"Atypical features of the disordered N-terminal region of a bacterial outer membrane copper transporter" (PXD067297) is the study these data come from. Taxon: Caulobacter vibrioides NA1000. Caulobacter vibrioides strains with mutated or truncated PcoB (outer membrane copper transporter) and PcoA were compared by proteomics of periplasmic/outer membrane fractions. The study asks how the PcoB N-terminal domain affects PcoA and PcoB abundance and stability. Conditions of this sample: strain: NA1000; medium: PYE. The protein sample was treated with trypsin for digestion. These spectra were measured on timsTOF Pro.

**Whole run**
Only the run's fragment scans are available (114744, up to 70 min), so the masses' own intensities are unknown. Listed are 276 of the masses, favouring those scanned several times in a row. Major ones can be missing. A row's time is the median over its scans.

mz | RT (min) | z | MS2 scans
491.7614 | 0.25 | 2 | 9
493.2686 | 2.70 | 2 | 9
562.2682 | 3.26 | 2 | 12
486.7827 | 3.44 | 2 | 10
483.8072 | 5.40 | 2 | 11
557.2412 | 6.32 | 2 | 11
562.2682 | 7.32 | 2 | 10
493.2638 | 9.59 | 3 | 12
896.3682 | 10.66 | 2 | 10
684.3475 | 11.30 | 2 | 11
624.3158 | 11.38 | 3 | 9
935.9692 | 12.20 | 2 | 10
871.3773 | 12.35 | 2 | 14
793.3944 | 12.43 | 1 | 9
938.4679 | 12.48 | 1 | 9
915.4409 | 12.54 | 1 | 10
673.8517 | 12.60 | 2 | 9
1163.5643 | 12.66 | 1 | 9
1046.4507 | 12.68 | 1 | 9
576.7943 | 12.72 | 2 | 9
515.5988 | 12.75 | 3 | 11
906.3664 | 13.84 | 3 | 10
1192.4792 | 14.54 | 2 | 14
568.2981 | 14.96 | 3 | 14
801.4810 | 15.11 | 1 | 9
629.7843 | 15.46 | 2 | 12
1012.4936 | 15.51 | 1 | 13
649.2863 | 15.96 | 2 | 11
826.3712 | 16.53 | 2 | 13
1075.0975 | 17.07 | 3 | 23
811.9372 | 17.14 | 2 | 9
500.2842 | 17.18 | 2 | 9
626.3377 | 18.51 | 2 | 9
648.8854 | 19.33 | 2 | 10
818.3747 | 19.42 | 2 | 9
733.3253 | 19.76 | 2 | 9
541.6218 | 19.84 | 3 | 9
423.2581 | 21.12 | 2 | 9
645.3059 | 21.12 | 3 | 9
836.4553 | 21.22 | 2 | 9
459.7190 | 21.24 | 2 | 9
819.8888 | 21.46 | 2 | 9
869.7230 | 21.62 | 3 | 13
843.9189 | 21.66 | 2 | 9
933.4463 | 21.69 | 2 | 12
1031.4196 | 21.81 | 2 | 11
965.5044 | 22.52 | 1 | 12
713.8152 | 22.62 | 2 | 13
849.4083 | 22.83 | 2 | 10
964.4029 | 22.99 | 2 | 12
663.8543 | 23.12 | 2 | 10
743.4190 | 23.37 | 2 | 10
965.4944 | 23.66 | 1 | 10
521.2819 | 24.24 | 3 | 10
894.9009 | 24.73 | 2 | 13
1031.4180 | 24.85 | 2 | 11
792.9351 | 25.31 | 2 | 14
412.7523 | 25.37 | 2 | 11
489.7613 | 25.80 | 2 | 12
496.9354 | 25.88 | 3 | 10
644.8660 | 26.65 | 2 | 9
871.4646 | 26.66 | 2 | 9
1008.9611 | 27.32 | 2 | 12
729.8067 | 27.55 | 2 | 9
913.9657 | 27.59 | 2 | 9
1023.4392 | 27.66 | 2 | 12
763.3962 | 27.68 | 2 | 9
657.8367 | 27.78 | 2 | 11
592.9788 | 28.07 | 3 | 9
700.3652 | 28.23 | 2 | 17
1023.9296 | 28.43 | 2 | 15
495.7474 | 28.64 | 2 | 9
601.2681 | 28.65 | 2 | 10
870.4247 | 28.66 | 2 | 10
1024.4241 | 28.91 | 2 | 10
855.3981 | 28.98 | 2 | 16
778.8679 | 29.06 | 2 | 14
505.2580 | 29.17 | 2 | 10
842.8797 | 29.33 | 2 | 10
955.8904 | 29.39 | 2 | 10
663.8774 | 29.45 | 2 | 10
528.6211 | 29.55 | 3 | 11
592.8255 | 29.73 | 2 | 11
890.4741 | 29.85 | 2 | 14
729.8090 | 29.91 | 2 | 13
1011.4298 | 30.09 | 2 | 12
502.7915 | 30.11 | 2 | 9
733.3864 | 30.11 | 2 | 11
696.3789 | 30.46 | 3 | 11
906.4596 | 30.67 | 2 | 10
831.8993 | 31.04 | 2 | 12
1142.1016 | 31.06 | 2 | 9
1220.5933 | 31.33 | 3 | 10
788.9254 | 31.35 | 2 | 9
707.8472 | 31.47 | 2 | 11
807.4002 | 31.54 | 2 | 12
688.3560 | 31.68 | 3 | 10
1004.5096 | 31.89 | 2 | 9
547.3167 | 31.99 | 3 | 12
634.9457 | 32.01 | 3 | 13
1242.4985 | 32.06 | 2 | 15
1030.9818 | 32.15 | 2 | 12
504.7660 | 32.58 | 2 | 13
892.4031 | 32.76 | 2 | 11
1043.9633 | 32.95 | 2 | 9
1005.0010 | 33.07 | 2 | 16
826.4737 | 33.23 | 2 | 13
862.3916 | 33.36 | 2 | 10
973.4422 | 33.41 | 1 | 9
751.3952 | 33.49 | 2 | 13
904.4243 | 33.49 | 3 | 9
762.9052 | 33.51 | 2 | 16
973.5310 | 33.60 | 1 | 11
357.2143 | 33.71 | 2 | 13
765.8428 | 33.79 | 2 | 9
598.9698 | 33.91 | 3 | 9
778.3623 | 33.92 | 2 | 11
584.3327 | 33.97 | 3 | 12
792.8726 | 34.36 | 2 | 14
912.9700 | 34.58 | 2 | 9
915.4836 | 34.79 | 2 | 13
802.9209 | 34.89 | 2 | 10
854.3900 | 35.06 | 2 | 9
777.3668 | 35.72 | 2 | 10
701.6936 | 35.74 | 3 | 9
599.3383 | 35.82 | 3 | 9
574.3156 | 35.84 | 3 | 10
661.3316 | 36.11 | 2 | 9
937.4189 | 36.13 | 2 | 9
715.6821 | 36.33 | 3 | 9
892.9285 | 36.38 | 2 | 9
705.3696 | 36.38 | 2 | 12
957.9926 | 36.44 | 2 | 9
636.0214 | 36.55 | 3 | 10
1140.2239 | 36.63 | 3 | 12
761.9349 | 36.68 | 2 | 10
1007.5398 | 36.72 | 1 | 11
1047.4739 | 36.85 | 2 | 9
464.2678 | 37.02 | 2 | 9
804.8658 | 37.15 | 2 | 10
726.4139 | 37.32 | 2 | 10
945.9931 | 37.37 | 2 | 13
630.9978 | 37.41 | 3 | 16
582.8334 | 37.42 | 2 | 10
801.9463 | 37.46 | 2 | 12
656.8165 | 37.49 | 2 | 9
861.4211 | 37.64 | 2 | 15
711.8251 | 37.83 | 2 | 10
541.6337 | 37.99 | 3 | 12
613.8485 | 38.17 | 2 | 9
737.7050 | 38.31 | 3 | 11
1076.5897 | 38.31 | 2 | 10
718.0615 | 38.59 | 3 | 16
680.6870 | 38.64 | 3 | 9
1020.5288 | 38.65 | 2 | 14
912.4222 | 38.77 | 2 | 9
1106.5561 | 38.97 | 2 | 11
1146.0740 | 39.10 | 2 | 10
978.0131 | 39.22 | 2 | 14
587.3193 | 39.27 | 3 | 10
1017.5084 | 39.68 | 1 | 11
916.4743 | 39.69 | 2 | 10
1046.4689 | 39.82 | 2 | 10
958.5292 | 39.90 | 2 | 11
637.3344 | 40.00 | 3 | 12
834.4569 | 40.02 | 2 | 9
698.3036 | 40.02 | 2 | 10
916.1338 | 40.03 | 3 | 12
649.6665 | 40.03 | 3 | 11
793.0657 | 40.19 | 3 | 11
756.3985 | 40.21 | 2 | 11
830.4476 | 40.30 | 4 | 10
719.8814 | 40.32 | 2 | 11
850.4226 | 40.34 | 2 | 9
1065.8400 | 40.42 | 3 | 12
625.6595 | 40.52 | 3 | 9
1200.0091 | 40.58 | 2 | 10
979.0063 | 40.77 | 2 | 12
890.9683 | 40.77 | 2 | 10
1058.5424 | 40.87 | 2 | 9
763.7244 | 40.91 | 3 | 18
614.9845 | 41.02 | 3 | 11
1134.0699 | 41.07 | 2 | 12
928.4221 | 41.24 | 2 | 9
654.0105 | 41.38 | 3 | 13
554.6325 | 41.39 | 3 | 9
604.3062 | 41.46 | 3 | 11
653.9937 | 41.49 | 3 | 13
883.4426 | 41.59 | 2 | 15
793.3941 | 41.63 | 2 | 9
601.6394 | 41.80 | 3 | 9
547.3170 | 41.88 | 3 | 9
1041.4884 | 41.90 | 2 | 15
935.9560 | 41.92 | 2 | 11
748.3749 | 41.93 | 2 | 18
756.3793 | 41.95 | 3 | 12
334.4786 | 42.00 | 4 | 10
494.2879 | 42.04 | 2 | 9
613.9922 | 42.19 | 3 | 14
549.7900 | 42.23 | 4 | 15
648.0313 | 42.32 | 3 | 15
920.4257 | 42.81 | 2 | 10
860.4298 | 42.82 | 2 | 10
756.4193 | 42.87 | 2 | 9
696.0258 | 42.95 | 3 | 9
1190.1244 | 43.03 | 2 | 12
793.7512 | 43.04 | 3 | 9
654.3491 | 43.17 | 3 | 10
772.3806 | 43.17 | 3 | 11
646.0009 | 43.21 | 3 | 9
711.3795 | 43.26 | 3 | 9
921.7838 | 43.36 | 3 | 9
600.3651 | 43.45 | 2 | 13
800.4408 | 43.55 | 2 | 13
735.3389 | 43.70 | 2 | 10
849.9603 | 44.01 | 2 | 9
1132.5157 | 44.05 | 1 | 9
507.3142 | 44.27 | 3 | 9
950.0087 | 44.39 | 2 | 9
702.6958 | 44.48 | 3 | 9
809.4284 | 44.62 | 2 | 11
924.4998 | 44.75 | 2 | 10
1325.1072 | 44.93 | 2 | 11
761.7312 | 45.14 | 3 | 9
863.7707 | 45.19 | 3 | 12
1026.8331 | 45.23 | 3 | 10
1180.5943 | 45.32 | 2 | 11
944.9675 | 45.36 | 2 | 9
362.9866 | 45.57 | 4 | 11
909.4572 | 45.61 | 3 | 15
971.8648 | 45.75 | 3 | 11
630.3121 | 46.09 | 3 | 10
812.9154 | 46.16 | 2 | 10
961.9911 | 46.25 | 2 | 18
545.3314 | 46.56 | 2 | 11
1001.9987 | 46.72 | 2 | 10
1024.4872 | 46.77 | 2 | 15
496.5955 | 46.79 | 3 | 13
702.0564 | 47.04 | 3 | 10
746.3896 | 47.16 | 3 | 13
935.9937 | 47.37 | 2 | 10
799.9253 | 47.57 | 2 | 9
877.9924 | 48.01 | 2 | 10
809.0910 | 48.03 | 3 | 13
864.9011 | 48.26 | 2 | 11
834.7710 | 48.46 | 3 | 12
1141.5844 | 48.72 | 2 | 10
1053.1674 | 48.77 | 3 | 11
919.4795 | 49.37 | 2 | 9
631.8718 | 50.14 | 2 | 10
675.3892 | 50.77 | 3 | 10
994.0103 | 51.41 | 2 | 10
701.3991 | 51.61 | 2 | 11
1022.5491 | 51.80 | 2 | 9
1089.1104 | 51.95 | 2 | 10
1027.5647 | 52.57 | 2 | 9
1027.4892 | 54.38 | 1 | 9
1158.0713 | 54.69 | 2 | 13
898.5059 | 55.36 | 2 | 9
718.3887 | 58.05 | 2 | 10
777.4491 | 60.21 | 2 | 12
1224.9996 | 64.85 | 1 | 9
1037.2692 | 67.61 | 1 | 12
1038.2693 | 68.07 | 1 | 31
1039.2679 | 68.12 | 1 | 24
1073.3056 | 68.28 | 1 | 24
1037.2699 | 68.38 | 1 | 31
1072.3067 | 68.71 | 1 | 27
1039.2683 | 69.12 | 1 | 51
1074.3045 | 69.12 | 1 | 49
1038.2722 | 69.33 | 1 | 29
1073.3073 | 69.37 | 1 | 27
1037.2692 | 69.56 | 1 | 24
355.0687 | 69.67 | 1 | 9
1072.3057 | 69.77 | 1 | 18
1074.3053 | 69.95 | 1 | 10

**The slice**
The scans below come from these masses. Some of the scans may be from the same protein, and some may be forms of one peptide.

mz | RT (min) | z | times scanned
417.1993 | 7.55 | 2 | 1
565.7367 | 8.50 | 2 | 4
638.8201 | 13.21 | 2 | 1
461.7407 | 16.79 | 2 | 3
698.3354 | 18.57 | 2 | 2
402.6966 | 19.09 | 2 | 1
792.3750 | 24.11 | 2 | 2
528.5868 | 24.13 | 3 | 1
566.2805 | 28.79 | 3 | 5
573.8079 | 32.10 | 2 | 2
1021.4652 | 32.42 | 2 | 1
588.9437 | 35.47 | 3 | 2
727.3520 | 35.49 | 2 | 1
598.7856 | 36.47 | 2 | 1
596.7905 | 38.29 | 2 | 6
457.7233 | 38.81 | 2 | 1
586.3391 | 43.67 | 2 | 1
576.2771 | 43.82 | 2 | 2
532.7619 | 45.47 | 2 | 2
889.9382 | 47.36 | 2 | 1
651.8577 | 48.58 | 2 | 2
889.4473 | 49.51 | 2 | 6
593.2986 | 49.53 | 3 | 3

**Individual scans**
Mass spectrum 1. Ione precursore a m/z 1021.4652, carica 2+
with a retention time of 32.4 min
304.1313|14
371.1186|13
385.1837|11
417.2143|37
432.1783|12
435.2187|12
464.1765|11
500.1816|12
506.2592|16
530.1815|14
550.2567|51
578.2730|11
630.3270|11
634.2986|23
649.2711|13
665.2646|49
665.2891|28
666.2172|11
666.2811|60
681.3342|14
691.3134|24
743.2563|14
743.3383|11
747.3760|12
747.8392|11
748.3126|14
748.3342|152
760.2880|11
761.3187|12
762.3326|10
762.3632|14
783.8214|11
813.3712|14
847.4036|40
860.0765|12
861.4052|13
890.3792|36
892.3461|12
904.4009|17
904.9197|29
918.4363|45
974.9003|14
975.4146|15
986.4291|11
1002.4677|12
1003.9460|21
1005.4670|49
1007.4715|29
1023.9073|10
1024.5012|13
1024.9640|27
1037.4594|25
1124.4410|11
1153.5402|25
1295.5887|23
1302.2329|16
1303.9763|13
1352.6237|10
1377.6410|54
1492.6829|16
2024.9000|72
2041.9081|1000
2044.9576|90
Best candidate: AYSIDDPQFSAVGGGSNSNR
Conf.: 99%
From: TonB-dependent receptor (CCNA_02048, A0A0H3C9P0)
Labelled peaks: {"304.1313": "b3-18", "417.2143": "b4-18", "435.2187": "b4", "550.2567": "b5", "630.3270": "internal PQFSAV", "634.2986": "y6", "665.2891": "b6", "691.3134": "y7", "748.3342": "y8", "762.3326": "b7", "847.4036": "y9", "890.3792": "b8", "904.4009": "y18^2", "918.4363": "y10", "1005.4670": "y11", "1037.4594": "b9", "1377.6410": "y14", "1492.6829": "y15"}

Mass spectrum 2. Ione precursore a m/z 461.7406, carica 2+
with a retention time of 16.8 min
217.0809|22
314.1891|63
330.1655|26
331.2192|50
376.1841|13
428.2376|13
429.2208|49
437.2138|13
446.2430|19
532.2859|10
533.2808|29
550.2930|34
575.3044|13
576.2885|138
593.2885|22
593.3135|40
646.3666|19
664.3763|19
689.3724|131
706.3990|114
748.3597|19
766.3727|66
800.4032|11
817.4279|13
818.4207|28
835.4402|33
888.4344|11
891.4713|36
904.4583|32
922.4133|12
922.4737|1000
Best candidate: SELFDRR
Conf.: 99%
From: TonB-dependent receptor (CCNA_02048, A0A0H3C9P0)
Labelled peaks: {"217.0809": "b2", "314.1891": "y2-17", "330.1655": "b3", "331.2192": "y2", "376.1841": "internal LFD", "428.2376": "y3-18", "429.2208": "y3-17", "446.2430": "y3", "532.2859": "internal LFDR", "575.3044": "y4-18", "576.2885": "y4-17", "593.3135": "y4", "689.3724": "y5-17", "706.3990": "y5", "748.3597": "b6", "817.4279": "y6-18", "818.4207": "y6-17", "835.4402": "y6", "922.4737": "parent"}

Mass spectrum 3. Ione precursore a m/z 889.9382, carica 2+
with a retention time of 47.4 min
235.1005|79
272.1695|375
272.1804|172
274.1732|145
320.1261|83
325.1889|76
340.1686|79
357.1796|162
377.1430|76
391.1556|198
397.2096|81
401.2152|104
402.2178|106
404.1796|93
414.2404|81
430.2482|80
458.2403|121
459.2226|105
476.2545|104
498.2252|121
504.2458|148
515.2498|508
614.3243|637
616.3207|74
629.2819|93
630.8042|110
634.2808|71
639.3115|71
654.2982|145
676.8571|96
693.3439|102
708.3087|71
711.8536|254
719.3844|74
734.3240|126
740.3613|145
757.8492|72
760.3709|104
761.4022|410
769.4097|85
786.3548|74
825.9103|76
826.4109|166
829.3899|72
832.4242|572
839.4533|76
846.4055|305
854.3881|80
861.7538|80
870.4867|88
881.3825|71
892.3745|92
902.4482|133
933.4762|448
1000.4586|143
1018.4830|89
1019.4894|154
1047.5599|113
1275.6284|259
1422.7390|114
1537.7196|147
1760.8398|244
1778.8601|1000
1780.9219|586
Best candidate: GAIDFN(deam)NLTAFVNEPR
Conf.: 60%
Alternative assignments: GAIDFNN(deam)LTAFVNEPR (30%)
From: TonB-dependent receptor (CCNA_02048, A0A0H3C9P0)
Labelled peaks for the first candidate: {"272.1695": "y2", "357.1796": "b4", "377.1430": "internal FN(deam)N", "401.2152": "y3", "458.2403": "y8-18^2", "498.2252": "y4-17", "504.2458": "b5", "515.2498": "y4", "614.3243": "y5", "711.8536": "y12^2", "760.3709": "y13-18^2", "761.4022": "y6", "825.9103": "y14^2", "832.4242": "y7", "846.4055": "b8", "933.4762": "y8", "1000.4586": "b10-18", "1018.4830": "b10", "1275.6284": "y11", "1537.7196": "y13", "1778.8601": "parent"}

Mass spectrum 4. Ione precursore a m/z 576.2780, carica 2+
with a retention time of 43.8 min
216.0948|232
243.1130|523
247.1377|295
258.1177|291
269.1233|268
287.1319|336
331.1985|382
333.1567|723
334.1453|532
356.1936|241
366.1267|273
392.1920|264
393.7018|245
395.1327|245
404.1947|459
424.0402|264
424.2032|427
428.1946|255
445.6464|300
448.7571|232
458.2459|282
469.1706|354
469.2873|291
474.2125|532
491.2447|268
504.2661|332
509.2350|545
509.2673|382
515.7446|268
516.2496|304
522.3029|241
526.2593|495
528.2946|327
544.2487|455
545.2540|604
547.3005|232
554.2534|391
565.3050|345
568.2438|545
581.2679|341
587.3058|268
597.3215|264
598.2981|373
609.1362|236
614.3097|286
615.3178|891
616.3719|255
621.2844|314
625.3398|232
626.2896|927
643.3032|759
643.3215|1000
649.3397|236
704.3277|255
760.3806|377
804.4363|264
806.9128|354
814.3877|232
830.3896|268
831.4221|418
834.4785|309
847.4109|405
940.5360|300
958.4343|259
Best candidate: NTAWAVFGQAS
Conf.: 99%
From: TonB-dependent receptor (CCNA_02048, A0A0H3C9P0)
Labelled peaks: {"216.0948": "b2", "269.1233": "b3-18", "287.1319": "b3", "509.2350": "y5", "544.2487": "b5", "626.2896": "b6-17", "643.3215": "b6", "830.3896": "b8-17", "847.4109": "b8", "958.4343": "b9-17"}

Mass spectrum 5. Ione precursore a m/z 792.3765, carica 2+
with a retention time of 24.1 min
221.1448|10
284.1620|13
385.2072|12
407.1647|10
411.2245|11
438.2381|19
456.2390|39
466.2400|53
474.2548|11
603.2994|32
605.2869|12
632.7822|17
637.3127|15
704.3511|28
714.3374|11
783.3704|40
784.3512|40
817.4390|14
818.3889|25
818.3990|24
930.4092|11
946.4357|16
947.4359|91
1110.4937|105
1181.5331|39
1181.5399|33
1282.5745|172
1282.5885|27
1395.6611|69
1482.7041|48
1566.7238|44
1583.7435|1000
Best candidate: TSITAYENTHGFSR
Conf.: 99%
From: TonB-dependent receptor (CCNA_02048, A0A0H3C9P0)
Labelled peaks: {"284.1620": "b3-18", "385.2072": "b4-18", "466.2400": "y4", "474.2548": "b5", "603.2994": "y5", "632.7822": "y11-18^2", "637.3127": "b6", "704.3511": "y6", "783.3704": "parent-18^2", "818.3889": "y7", "930.4092": "y8-17", "947.4359": "y8", "1110.4937": "y9", "1181.5331": "y10", "1282.5745": "y11", "1395.6611": "y12", "1482.7041": "y13", "1583.7435": "parent"}

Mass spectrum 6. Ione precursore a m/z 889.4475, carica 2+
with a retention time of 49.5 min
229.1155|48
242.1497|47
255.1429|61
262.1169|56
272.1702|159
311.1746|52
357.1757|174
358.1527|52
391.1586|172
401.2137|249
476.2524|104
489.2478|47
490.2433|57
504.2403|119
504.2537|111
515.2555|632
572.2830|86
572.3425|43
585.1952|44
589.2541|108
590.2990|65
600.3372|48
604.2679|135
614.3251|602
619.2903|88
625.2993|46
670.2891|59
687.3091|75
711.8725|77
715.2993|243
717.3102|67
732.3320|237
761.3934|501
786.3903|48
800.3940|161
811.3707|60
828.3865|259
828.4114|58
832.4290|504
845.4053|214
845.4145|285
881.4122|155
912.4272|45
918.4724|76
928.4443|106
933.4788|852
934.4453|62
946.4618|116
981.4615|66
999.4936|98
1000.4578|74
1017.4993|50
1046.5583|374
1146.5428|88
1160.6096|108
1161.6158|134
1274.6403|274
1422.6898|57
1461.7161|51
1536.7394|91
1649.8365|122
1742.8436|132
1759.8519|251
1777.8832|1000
Best candidate: GAIDFNNLTAFVNEPR
Conf.: 99%
From: TonB-dependent receptor (CCNA_02048, A0A0H3C9P0)
Labelled peaks: {"242.1497": "b3", "255.1429": "y2-17", "262.1169": "internal FN", "272.1702": "y2", "357.1757": "b4", "401.2137": "y3", "476.2524": "a5", "489.2478": "internal FNNL", "504.2403": "b5", "515.2555": "y4", "614.3251": "y5", "715.2993": "b7-17", "732.3320": "b7", "761.3934": "y6", "828.3865": "b8-17", "832.4290": "y7", "845.4145": "b8", "918.4724": "a9", "928.4443": "b9-18", "933.4788": "y8", "946.4618": "b9", "999.4936": "b10-18", "1017.4993": "b10", "1046.5583": "y9", "1146.5428": "b11-18", "1160.6096": "y10", "1161.6158": "y10 13C", "1274.6403": "y11", "1536.7394": "y13", "1649.8365": "y14", "1777.8832": "parent"}

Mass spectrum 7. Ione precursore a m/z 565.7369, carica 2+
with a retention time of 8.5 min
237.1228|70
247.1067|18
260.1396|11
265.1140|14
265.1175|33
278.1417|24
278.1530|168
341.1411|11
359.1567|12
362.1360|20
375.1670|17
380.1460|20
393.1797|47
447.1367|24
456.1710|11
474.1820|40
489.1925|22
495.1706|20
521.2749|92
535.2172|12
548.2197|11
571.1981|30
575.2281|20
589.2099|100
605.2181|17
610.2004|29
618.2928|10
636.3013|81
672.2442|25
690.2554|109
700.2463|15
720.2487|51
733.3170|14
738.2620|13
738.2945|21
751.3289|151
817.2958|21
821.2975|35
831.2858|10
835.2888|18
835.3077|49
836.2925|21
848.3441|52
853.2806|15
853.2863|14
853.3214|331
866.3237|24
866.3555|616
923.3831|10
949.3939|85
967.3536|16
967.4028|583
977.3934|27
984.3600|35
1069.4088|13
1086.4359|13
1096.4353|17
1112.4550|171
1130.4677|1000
Best candidate: YTDDDKDMK
Conf.: 99%
From: TonB-dependent receptor (CCNA_02048, A0A0H3C9P0)
Labelled peaks: {"237.1228": "a2", "247.1067": "b2-18", "265.1175": "b2", "278.1530": "y2", "359.1567": "internal DDK", "362.1360": "b3-18", "375.1670": "y3-18", "380.1460": "b3", "393.1797": "y3", "447.1367": "internal TDDD", "474.1820": "internal DDDK", "495.1706": "b4", "521.2749": "y4", "610.2004": "b5", "618.2928": "y5-18", "636.3013": "y5", "733.3170": "y6-18", "738.2945": "b6", "751.3289": "y6", "835.3077": "b7-18", "836.2925": "b7-17", "848.3441": "y7-18", "853.3214": "b7", "866.3555": "y7", "949.3939": "y8-18", "967.4028": "y8", "984.3600": "b8", "1130.4677": "parent"}

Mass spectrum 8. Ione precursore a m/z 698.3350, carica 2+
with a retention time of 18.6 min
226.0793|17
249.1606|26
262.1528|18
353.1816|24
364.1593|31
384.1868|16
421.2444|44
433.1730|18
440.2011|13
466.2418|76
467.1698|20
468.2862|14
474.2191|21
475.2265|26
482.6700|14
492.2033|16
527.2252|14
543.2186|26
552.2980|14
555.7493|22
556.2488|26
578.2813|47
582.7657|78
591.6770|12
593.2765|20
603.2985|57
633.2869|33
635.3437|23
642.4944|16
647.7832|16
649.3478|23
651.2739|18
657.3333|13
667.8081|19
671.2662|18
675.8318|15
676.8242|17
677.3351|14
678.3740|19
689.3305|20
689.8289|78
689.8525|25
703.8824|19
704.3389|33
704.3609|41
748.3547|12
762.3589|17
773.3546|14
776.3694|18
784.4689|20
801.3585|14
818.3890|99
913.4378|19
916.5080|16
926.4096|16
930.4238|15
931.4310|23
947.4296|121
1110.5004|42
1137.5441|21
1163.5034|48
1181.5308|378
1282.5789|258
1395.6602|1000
Relative to scan 5, this peptide measures about 188.08 Da lighter. Shared peaks include scan 5's y4, y5, y6, y7, y8, y9, y10 and y11.
Best candidate: ITAYENTHGFSR
Conf.: 99%
From: TonB-dependent receptor (CCNA_02048, A0A0H3C9P0)
Labelled peaks: {"262.1528": "y2", "466.2418": "y4", "474.2191": "y8^2", "555.7493": "y9^2", "556.2488": "y9^2 13C", "578.2813": "b5", "603.2985": "y5", "689.3305": "parent-18^2", "689.8289": "parent-17^2", "704.3389": "y6", "801.3585": "y7-17", "818.3890": "y7", "930.4238": "b8", "947.4296": "y8", "1110.5004": "y9", "1181.5308": "y10", "1282.5789": "y11", "1395.6602": "parent"}

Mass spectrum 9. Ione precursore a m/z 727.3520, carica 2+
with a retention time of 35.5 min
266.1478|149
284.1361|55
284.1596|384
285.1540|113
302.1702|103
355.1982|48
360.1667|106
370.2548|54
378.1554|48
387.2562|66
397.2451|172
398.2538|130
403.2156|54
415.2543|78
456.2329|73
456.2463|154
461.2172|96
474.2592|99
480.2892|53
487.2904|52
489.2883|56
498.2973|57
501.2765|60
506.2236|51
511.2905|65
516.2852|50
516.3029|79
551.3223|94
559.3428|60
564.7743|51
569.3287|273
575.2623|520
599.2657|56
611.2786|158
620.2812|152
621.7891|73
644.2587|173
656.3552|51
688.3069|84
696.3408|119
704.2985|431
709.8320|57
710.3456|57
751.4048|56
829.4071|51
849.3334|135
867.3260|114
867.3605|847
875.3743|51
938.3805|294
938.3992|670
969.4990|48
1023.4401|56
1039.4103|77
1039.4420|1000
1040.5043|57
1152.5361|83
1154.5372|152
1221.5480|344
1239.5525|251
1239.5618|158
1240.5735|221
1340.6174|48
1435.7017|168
Best candidate: LTSITAYENTHGF
Conf.: 99%
From: TonB-dependent receptor (CCNA_02048, A0A0H3C9P0)
Labelled peaks: {"284.1596": "b3-18", "302.1702": "b3", "360.1667": "y3", "397.2451": "b4-18", "403.2156": "internal TSIT", "415.2543": "b4", "461.2172": "y4", "498.2973": "b5-18", "516.3029": "b5", "569.3287": "b6-18", "575.2623": "y5", "611.2786": "y11-18^2", "620.2812": "y11^2", "704.2985": "y6", "867.3605": "y7", "938.3992": "y8", "1039.4420": "y9", "1152.5361": "y10", "1221.5480": "y11-18", "1239.5618": "y11", "1240.5735": "y11 13C", "1340.6174": "y12"}

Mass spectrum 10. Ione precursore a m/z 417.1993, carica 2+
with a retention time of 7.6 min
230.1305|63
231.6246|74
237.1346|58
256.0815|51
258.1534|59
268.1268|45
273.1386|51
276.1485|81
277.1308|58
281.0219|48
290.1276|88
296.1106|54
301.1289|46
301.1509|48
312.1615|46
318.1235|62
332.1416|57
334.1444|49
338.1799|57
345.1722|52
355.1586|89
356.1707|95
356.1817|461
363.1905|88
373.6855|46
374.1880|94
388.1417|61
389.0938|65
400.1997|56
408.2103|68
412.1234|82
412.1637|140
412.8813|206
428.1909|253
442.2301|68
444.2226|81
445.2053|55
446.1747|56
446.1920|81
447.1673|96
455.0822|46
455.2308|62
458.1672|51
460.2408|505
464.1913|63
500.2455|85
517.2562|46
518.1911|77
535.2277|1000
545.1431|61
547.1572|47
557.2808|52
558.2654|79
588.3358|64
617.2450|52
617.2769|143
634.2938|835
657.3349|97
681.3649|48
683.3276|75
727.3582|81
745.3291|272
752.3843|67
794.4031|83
Best candidate: AQVAEC(cam)R
Conf.: 65%
From: PKHD-type hydroxylase CC_0027 (CC_0027, Q9AC39), if the peptide is right
Labelled peaks: {"318.1235": "y2-17", "446.1747": "y3-18", "447.1673": "y3-17", "464.1913": "y3", "535.2277": "y4", "617.2769": "y5-17", "634.2938": "y5", "745.3291": "y6-17"}

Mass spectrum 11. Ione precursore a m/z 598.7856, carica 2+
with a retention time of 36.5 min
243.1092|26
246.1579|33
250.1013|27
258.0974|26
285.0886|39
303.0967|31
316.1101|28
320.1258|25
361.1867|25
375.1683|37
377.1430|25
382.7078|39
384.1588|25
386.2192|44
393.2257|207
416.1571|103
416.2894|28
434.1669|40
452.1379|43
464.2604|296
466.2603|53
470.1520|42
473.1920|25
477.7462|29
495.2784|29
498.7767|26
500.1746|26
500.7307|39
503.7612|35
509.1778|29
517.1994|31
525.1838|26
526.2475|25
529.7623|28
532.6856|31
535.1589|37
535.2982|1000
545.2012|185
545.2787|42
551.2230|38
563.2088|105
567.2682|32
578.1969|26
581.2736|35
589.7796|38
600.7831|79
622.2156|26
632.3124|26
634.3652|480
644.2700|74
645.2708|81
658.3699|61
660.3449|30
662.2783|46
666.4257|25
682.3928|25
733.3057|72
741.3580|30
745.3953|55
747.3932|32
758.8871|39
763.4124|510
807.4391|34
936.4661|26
Best candidate: EGGW(kyn)EVAAFAR
Conf.: 85%
From: TonB-dependent receptor (CCNA_02048, A0A0H3C9P0)
Labelled peaks: {"246.1579": "y2", "320.1258": "internal W(kyn)E", "361.1867": "internal AAFA", "377.1430": "internal GW(kyn)E", "393.2257": "y3", "416.1571": "b4-18", "434.1669": "b4", "464.2604": "y4", "535.2982": "y5", "545.2012": "b5-18", "563.2088": "b5", "589.7796": "parent-18^2", "634.3652": "y6", "644.2700": "b6-18", "662.2783": "b6", "733.3057": "b7", "745.3953": "y7-18", "763.4124": "y7", "936.4661": "y8-17"}

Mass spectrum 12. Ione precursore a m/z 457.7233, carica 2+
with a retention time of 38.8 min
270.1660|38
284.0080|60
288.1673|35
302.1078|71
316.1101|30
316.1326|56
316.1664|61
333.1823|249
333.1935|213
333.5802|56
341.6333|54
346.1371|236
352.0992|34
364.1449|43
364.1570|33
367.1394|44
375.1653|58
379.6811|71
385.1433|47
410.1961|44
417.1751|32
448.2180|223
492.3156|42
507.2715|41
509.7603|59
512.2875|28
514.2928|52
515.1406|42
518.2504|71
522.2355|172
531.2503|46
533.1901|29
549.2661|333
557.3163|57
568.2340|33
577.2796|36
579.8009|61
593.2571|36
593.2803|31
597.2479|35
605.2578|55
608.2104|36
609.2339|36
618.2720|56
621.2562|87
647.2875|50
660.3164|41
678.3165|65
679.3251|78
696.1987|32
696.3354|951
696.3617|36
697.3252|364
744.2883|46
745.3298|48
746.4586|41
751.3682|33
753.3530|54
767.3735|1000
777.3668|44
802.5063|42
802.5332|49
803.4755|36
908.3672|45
Best candidate: FAFTDWK
Conf.: 99%
From: TonB-dependent receptor (CCNA_02048, A0A0H3C9P0)
Labelled peaks: {"316.1664": "y2-17", "333.1935": "y2", "448.2180": "y3", "531.2503": "y4-18", "549.2661": "y4", "696.3354": "y5", "767.3735": "y6"}

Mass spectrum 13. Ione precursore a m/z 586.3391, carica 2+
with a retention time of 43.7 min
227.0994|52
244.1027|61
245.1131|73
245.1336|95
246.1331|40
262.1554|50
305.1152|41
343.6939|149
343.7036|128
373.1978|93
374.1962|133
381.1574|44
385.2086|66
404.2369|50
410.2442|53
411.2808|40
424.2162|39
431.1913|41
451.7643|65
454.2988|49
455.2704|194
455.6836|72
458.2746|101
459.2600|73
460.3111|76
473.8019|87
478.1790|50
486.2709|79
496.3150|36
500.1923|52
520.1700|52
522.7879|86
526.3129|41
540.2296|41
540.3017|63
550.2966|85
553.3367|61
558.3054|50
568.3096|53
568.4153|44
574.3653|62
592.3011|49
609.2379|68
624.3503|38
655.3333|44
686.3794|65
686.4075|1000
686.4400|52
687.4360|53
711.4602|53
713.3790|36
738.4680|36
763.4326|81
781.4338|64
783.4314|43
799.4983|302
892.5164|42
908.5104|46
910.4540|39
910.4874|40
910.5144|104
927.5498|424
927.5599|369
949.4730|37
Best candidate: MLQIPEVLTK
Conf.: 90%
From: PKHD-type hydroxylase CC_0027 (CC_0027, Q9AC39)
Labelled peaks: {"245.1336": "b2", "343.7036": "y6^2", "373.1978": "b3", "455.2704": "y8-18^2", "460.3111": "y4", "486.2709": "b4", "540.3017": "internal PEVLT", "686.4075": "y6", "799.4983": "y7", "910.5144": "y8-17", "927.5498": "y8"}

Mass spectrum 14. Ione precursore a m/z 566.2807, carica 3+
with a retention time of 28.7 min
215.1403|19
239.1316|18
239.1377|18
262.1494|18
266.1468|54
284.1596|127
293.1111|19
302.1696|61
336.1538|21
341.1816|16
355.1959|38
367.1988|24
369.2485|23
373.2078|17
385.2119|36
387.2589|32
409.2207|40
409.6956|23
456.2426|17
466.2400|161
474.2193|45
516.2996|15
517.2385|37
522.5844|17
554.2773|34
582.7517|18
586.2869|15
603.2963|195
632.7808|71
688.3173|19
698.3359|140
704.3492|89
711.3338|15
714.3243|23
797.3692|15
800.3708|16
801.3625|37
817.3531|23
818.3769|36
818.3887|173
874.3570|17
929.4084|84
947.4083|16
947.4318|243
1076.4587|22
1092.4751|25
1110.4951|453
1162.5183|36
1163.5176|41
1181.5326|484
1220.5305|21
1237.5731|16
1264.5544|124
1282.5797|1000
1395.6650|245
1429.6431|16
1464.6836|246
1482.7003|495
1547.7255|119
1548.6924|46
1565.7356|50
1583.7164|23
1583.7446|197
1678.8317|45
Compared with scan 5, this peptide measures about 113.08 Da heavier. Shared peaks include scan 5's y6, y7, y8, y9, y10, y11, y12 and y13.
Best candidate: LTSITAYENTHGFSR
Conf.: 99%
From: TonB-dependent receptor (CCNA_02048, A0A0H3C9P0)
Labelled peaks: {"215.1403": "b2", "262.1494": "y2", "284.1596": "b3-18", "293.1111": "internal YE", "302.1696": "b3", "336.1538": "internal TAY", "373.2078": "internal SITA", "409.2207": "y3", "409.6956": "y7^2", "466.2400": "y4", "474.2193": "y8^2", "516.2996": "b5", "582.7517": "y10-17^2", "603.2963": "y5", "698.3359": "y12^2", "704.3492": "y6", "801.3625": "y7-17", "818.3887": "y7", "947.4318": "y8", "1092.4751": "y9-18", "1110.4951": "y9", "1163.5176": "y10-18", "1181.5326": "y10", "1282.5797": "y11", "1395.6650": "y12", "1464.6836": "y13-18", "1482.7003": "y13", "1565.7356": "y14-18", "1583.7446": "y14"}

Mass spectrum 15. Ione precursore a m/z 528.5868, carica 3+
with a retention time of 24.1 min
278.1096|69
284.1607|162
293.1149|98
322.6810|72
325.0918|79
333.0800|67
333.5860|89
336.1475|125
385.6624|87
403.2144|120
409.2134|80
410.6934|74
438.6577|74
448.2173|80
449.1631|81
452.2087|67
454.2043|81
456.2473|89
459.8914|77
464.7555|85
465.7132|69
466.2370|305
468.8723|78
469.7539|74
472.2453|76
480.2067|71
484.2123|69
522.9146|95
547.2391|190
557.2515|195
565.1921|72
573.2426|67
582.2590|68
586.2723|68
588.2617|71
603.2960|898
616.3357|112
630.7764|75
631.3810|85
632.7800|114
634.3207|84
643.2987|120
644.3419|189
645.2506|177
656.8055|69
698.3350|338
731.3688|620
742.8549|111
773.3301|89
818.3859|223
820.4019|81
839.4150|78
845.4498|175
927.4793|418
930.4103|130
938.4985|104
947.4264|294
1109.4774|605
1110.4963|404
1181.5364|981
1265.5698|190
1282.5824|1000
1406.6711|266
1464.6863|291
The same neutral mass as scan 5, at another charge and at about the same time. Shared peaks include that scan's y4, y5, y7, y8, y9, y10 and y11.
Best candidate: TSITAYENTHGFSR
Conf.: 99%
From: TonB-dependent receptor (CCNA_02048, A0A0H3C9P0)
Labelled peaks: {"284.1607": "b3-18", "403.2144": "b4", "409.2134": "y3", "456.2473": "b5-18", "465.7132": "y8-17^2", "466.2370": "y4", "522.9146": "parent-17^3", "547.2391": "y9-17^2", "582.2590": "y10-18^2", "586.2723": "y5-17", "588.2617": "b11^2", "603.2960": "y5", "632.7800": "y11-18^2", "698.3350": "y12^2", "818.3859": "y7", "930.4103": "y8-17", "947.4264": "y8", "1110.4963": "y9", "1181.5364": "y10", "1265.5698": "y11-17", "1282.5824": "y11", "1464.6863": "y13-18"}

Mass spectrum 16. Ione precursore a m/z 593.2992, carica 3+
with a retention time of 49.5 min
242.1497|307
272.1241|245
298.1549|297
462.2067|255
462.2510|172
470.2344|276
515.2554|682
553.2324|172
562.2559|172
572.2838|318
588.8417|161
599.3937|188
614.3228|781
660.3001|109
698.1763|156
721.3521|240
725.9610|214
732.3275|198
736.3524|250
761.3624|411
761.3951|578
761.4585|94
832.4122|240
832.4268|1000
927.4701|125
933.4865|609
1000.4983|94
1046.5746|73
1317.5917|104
Same neutral mass as scan 6, in a different charge state and at about the same time. Shared peaks include that scan's b3, b7, y4, y5, y6, y7, y8 and y9.
Best candidate: GAIDFNNLTAFVNEPR
Conf.: 90%
From: TonB-dependent receptor (CCNA_02048, A0A0H3C9P0)
Labelled peaks: {"242.1497": "b3", "515.2554": "y4", "572.2838": "y10-17^2", "614.3228": "y5", "732.3275": "b7", "761.3951": "y6", "832.4268": "y7", "933.4865": "y8", "1046.5746": "y9"}

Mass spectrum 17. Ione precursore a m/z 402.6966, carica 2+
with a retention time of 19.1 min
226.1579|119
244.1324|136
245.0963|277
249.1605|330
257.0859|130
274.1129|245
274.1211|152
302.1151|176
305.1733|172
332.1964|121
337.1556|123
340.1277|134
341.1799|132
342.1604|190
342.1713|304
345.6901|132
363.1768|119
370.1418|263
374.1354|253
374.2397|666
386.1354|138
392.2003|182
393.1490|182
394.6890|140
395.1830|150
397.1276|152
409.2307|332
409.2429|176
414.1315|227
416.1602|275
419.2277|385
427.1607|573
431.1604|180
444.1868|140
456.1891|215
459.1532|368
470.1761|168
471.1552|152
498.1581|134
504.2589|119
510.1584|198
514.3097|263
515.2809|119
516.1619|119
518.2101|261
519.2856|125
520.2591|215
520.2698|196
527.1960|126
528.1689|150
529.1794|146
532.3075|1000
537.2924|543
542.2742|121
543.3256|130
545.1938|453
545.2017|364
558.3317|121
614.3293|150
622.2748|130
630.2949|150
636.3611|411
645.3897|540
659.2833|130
Best candidate: unassigned

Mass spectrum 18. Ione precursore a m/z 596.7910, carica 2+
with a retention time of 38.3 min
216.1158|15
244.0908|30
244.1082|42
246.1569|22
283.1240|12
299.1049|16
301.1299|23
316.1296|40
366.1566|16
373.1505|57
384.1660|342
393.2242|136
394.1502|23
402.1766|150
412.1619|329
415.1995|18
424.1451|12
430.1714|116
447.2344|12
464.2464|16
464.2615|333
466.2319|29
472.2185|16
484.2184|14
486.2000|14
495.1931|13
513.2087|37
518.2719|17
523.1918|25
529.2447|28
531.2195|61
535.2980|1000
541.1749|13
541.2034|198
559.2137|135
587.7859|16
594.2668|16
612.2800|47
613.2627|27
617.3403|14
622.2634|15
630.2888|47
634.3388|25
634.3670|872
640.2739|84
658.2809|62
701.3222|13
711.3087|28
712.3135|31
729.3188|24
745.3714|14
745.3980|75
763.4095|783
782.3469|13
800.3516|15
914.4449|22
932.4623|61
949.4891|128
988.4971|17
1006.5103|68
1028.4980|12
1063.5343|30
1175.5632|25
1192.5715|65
Against scan 11, the neutral mass is about 3.99 Da lighter. Shared peaks include scan 11's y2, y3, y4, y5, y6 and y7. Moved by the same mass: scan 11's b4 to 430.1714, b5 to 559.2137, b6 to 658.2809, b7 to 729.3188.
Best candidate: EGGWEVAAFAR
Conf.: 99%
From: TonB-dependent receptor (CCNA_02048, A0A0H3C9P0)
Labelled peaks: {"244.0908": "b3", "244.1082": "internal GW", "246.1569": "y2", "301.1299": "internal GGW", "316.1296": "internal WE", "373.1505": "internal GWE", "393.2242": "y3", "402.1766": "a4", "412.1619": "b4-18", "415.1995": "internal WEV", "430.1714": "b4", "447.2344": "y4-17", "464.2615": "y4", "472.2185": "internal GWEV", "518.2719": "y5-17", "531.2195": "a5", "535.2980": "y5", "541.2034": "b5-18", "559.2137": "b5", "587.7859": "parent-18^2", "617.3403": "y6-17", "630.2888": "a6", "634.3670": "y6", "640.2739": "b6-18", "658.2809": "b6", "701.3222": "a7", "711.3087": "b7-18", "729.3188": "b7", "745.3980": "y7-18", "763.4095": "y7", "782.3469": "b8-18", "800.3516": "b8", "932.4623": "y8-17", "949.4891": "y8", "988.4971": "y9-18", "1006.5103": "y9", "1063.5343": "y10", "1192.5715": "parent"}

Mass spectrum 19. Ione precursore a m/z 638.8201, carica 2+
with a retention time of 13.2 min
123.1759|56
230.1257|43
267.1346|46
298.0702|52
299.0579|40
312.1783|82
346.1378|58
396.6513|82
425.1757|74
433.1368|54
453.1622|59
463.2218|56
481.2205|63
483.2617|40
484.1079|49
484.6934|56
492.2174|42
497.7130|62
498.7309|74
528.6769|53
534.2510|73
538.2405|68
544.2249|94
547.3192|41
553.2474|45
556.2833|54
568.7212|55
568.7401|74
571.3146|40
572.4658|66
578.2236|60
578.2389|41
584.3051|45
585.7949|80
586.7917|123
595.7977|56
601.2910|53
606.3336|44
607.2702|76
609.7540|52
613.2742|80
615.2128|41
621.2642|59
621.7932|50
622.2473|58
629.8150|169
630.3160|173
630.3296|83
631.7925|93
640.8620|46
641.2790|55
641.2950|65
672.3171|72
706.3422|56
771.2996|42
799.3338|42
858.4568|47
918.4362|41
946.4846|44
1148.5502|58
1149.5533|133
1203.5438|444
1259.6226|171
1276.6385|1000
Best candidate: unidentified

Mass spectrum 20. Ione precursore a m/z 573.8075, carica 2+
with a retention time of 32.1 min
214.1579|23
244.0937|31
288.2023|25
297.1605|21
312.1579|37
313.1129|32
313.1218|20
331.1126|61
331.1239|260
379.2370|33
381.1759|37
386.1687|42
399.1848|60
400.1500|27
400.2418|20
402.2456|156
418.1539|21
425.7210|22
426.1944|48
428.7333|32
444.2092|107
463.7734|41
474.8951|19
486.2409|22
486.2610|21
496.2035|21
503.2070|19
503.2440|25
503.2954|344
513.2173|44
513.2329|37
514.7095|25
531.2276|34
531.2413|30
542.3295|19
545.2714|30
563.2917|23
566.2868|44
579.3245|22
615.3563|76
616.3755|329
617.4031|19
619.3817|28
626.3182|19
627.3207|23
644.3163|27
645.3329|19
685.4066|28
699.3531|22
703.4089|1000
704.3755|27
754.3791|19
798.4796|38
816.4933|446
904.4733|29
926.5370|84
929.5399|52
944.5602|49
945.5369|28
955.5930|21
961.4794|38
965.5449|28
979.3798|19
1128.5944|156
Best candidate: SDQLSLTGGLR
Conf.: 99%
From: TonB-dependent receptor (CCNA_02048, A0A0H3C9P0)
Labelled peaks: {"244.0937": "internal DQ", "288.2023": "y2", "313.1129": "b3-18", "331.1239": "b3", "400.2418": "y8-17^2", "402.2456": "y4", "426.1944": "b4-18", "444.2092": "b4", "463.7734": "y9-18^2", "486.2610": "y5-17", "503.2440": "a5", "503.2954": "y5", "513.2329": "b5-18", "531.2413": "b5", "616.3755": "y6", "626.3182": "b6-18", "685.4066": "y7-18", "703.4089": "y7", "798.4796": "y8-18", "816.4933": "y8", "926.5370": "y9-18", "944.5602": "y9"}

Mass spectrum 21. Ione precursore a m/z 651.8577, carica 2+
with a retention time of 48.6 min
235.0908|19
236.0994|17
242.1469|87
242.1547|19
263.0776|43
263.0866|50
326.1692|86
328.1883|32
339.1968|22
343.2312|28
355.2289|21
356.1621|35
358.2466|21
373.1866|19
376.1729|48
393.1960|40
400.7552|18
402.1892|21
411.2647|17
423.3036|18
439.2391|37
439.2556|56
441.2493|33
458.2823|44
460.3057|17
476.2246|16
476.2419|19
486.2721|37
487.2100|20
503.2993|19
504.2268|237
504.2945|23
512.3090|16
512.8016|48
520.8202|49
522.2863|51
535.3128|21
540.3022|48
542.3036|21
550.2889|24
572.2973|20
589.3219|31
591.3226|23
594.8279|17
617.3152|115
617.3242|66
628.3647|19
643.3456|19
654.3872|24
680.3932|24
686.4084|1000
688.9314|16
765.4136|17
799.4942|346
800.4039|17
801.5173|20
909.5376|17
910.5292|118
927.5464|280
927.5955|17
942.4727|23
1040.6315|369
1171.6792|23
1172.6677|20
Relative to scan 13, the neutral mass is about 131.04 Da heavier. Shared peaks include scan 13's y4, y6, y7 and y8. Moved by the same mass: scan 13's b2 to 376.1729 (b3 here), b3 to 504.2268 (b4 here), b4 to 617.3152 (b5 here).
Best candidate: MMLQIPEVLTK
Conf.: 99%
From: PKHD-type hydroxylase CC_0027 (CC_0027, Q9AC39)
Labelled peaks: {"235.0908": "a2", "242.1469": "internal LQ", "263.0866": "b2", "326.1692": "internal PEV", "343.2312": "y3-18", "373.1866": "internal MLQ", "376.1729": "b3", "439.2556": "internal IPEV", "460.3057": "y4", "486.2721": "internal MLQI", "487.2100": "b4-17", "504.2268": "b4", "512.3090": "y9-17^2", "520.8202": "y9^2", "540.3022": "internal PEVLT", "589.3219": "a5", "617.3152": "b5", "643.3456": "parent-17^2", "686.4084": "y6", "799.4942": "y7", "909.5376": "y8-18", "910.5292": "y8-17", "927.5464": "y8", "942.4727": "b8", "1040.6315": "y9", "1171.6792": "y10"}

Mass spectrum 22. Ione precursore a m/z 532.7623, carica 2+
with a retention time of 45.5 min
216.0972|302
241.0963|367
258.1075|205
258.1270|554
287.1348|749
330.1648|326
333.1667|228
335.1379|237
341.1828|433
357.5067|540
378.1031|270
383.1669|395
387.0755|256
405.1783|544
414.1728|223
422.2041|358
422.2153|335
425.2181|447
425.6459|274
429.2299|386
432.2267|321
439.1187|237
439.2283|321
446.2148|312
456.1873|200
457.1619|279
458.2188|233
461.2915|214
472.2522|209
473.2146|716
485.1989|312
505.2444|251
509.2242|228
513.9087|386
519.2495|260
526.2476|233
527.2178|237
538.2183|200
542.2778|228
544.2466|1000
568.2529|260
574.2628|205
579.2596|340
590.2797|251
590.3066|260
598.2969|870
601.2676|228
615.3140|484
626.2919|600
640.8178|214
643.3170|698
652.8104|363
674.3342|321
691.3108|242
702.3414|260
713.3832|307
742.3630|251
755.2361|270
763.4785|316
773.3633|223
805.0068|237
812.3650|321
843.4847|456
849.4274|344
Relative to scan 4, the neutral mass is about 87.03 Da lighter. Recurring here: that scan's b2, b3, b5 and b6. Moved by the same mass: scan 4's y5 to 422.2041 (y4 here).
Best candidate: NTAWAVFGQA
Conf.: 98%
From: TonB-dependent receptor (CCNA_02048, A0A0H3C9P0)
Labelled peaks: {"216.0972": "b2", "258.1075": "y3-17", "287.1348": "b3", "405.1783": "y4-17", "422.2041": "y4", "432.2267": "internal VFGQ", "456.1873": "b4-17", "473.2146": "b4", "526.2476": "b5-18", "527.2178": "b5-17", "544.2466": "b5", "626.2919": "b6-17", "643.3170": "b6", "773.3633": "b7-17", "849.4274": "y8"}

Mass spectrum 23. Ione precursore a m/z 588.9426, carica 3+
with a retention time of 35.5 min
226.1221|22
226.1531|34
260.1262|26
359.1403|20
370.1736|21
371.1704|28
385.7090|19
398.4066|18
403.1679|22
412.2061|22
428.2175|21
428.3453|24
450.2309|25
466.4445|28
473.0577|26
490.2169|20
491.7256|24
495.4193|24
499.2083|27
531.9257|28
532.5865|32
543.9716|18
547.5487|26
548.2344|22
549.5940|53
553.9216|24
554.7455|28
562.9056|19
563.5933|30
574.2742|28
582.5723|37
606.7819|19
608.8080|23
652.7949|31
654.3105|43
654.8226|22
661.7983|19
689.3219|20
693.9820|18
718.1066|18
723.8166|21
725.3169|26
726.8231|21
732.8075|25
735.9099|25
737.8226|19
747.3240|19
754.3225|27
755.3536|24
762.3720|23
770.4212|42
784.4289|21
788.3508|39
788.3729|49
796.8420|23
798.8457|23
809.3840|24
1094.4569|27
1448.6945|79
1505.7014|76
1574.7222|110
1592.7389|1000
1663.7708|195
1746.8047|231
Best candidate: TASGAALVDGNPFPNAPK with a calcium ion in place of two protons (+37.947 Da) (unlocalised)
Conf.: 35%
From: TonB-dependent receptor (CCNA_02048, A0A0H3C9P0), if the peptide is right
Labelled peaks: {"226.1531": "y2-18", "260.1262": "b3", "370.1736": "b5-18", "385.7090": "y7^2", "689.3219": "y13^2", "770.4212": "y7", "788.3508": "y16-17^2", "1094.4569": "y10", "1448.6945": "y14", "1505.7014": "y15", "1574.7222": "y16-18", "1592.7389": "y16", "1663.7708": "y17"}

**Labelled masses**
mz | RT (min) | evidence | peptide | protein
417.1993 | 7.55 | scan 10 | AQVAEC(cam)R (uncertain) | CC_0027, if the peptide is right
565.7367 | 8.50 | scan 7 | YTDDDKDMK | TonB-dependent receptor (A0A0H3C9P0)
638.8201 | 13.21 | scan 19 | unassigned | -
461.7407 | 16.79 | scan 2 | SELFDRR | TonB-dependent receptor (A0A0H3C9P0)
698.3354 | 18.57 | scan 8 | ITAYENTHGFSR | TonB-dependent receptor (A0A0H3C9P0)
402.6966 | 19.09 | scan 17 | unassigned | -
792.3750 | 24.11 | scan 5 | TSITAYENTHGFSR | TonB-dependent receptor (A0A0H3C9P0)
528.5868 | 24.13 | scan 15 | TSITAYENTHGFSR | TonB-dependent receptor (A0A0H3C9P0)
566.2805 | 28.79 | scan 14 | LTSITAYENTHGFSR | TonB-dependent receptor (A0A0H3C9P0)
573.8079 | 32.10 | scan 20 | SDQLSLTGGLR | TonB-dependent receptor (A0A0H3C9P0)
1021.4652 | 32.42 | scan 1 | AYSIDDPQFSAVGGGSNSNR | TonB-dependent receptor (A0A0H3C9P0)
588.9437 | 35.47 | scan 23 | TASGAALVDGNPFPNAPK with a calcium ion in place of two protons (+37.947 Da); the site is not settled (only a guess) | TonB-dependent receptor (A0A0H3C9P0), if the peptide is right
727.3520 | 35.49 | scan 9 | LTSITAYENTHGF | TonB-dependent receptor (A0A0H3C9P0)
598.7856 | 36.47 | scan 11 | EGGW(kyn)EVAAFAR | TonB-dependent receptor (A0A0H3C9P0)
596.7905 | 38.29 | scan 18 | EGGWEVAAFAR | TonB-dependent receptor (A0A0H3C9P0)
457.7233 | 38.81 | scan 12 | FAFTDWK | TonB-dependent receptor (A0A0H3C9P0)
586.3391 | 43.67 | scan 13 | MLQIPEVLTK | CC_0027
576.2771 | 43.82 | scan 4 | NTAWAVFGQAS | TonB-dependent receptor (A0A0H3C9P0)
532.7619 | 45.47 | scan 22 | NTAWAVFGQA | TonB-dependent receptor (A0A0H3C9P0)
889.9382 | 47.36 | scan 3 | GAIDFN(deam)NLTAFVNEPR (site uncertain) | TonB-dependent receptor (A0A0H3C9P0)
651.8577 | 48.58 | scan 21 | MMLQIPEVLTK | CC_0027
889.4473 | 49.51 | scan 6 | GAIDFNNLTAFVNEPR | TonB-dependent receptor (A0A0H3C9P0)
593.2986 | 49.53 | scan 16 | GAIDFNNLTAFVNEPR | TonB-dependent receptor (A0A0H3C9P0)

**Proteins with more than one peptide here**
- Scans 1, 2, 3, 4, 5, 6, 7, 8, 9, 11, 12, 14, 15, 16, 18, 20 and 22: 13 peptides of TonB-dependent receptor (CCNA_02048, A0A0H3C9P0). These scans cover residues 318-332, 407-417, 421-440, 515-521, 530-549, 642-648, 681-691 and 701-716 of its 726 residues. Scan 23 may belong here too.
- Scans 13 and 21: 2 peptides of PKHD-type hydroxylase CC_0027 (CC_0027, Q9AC39). These scans cover residues 1-11 of its 227 residues. Scan 10 may belong here too.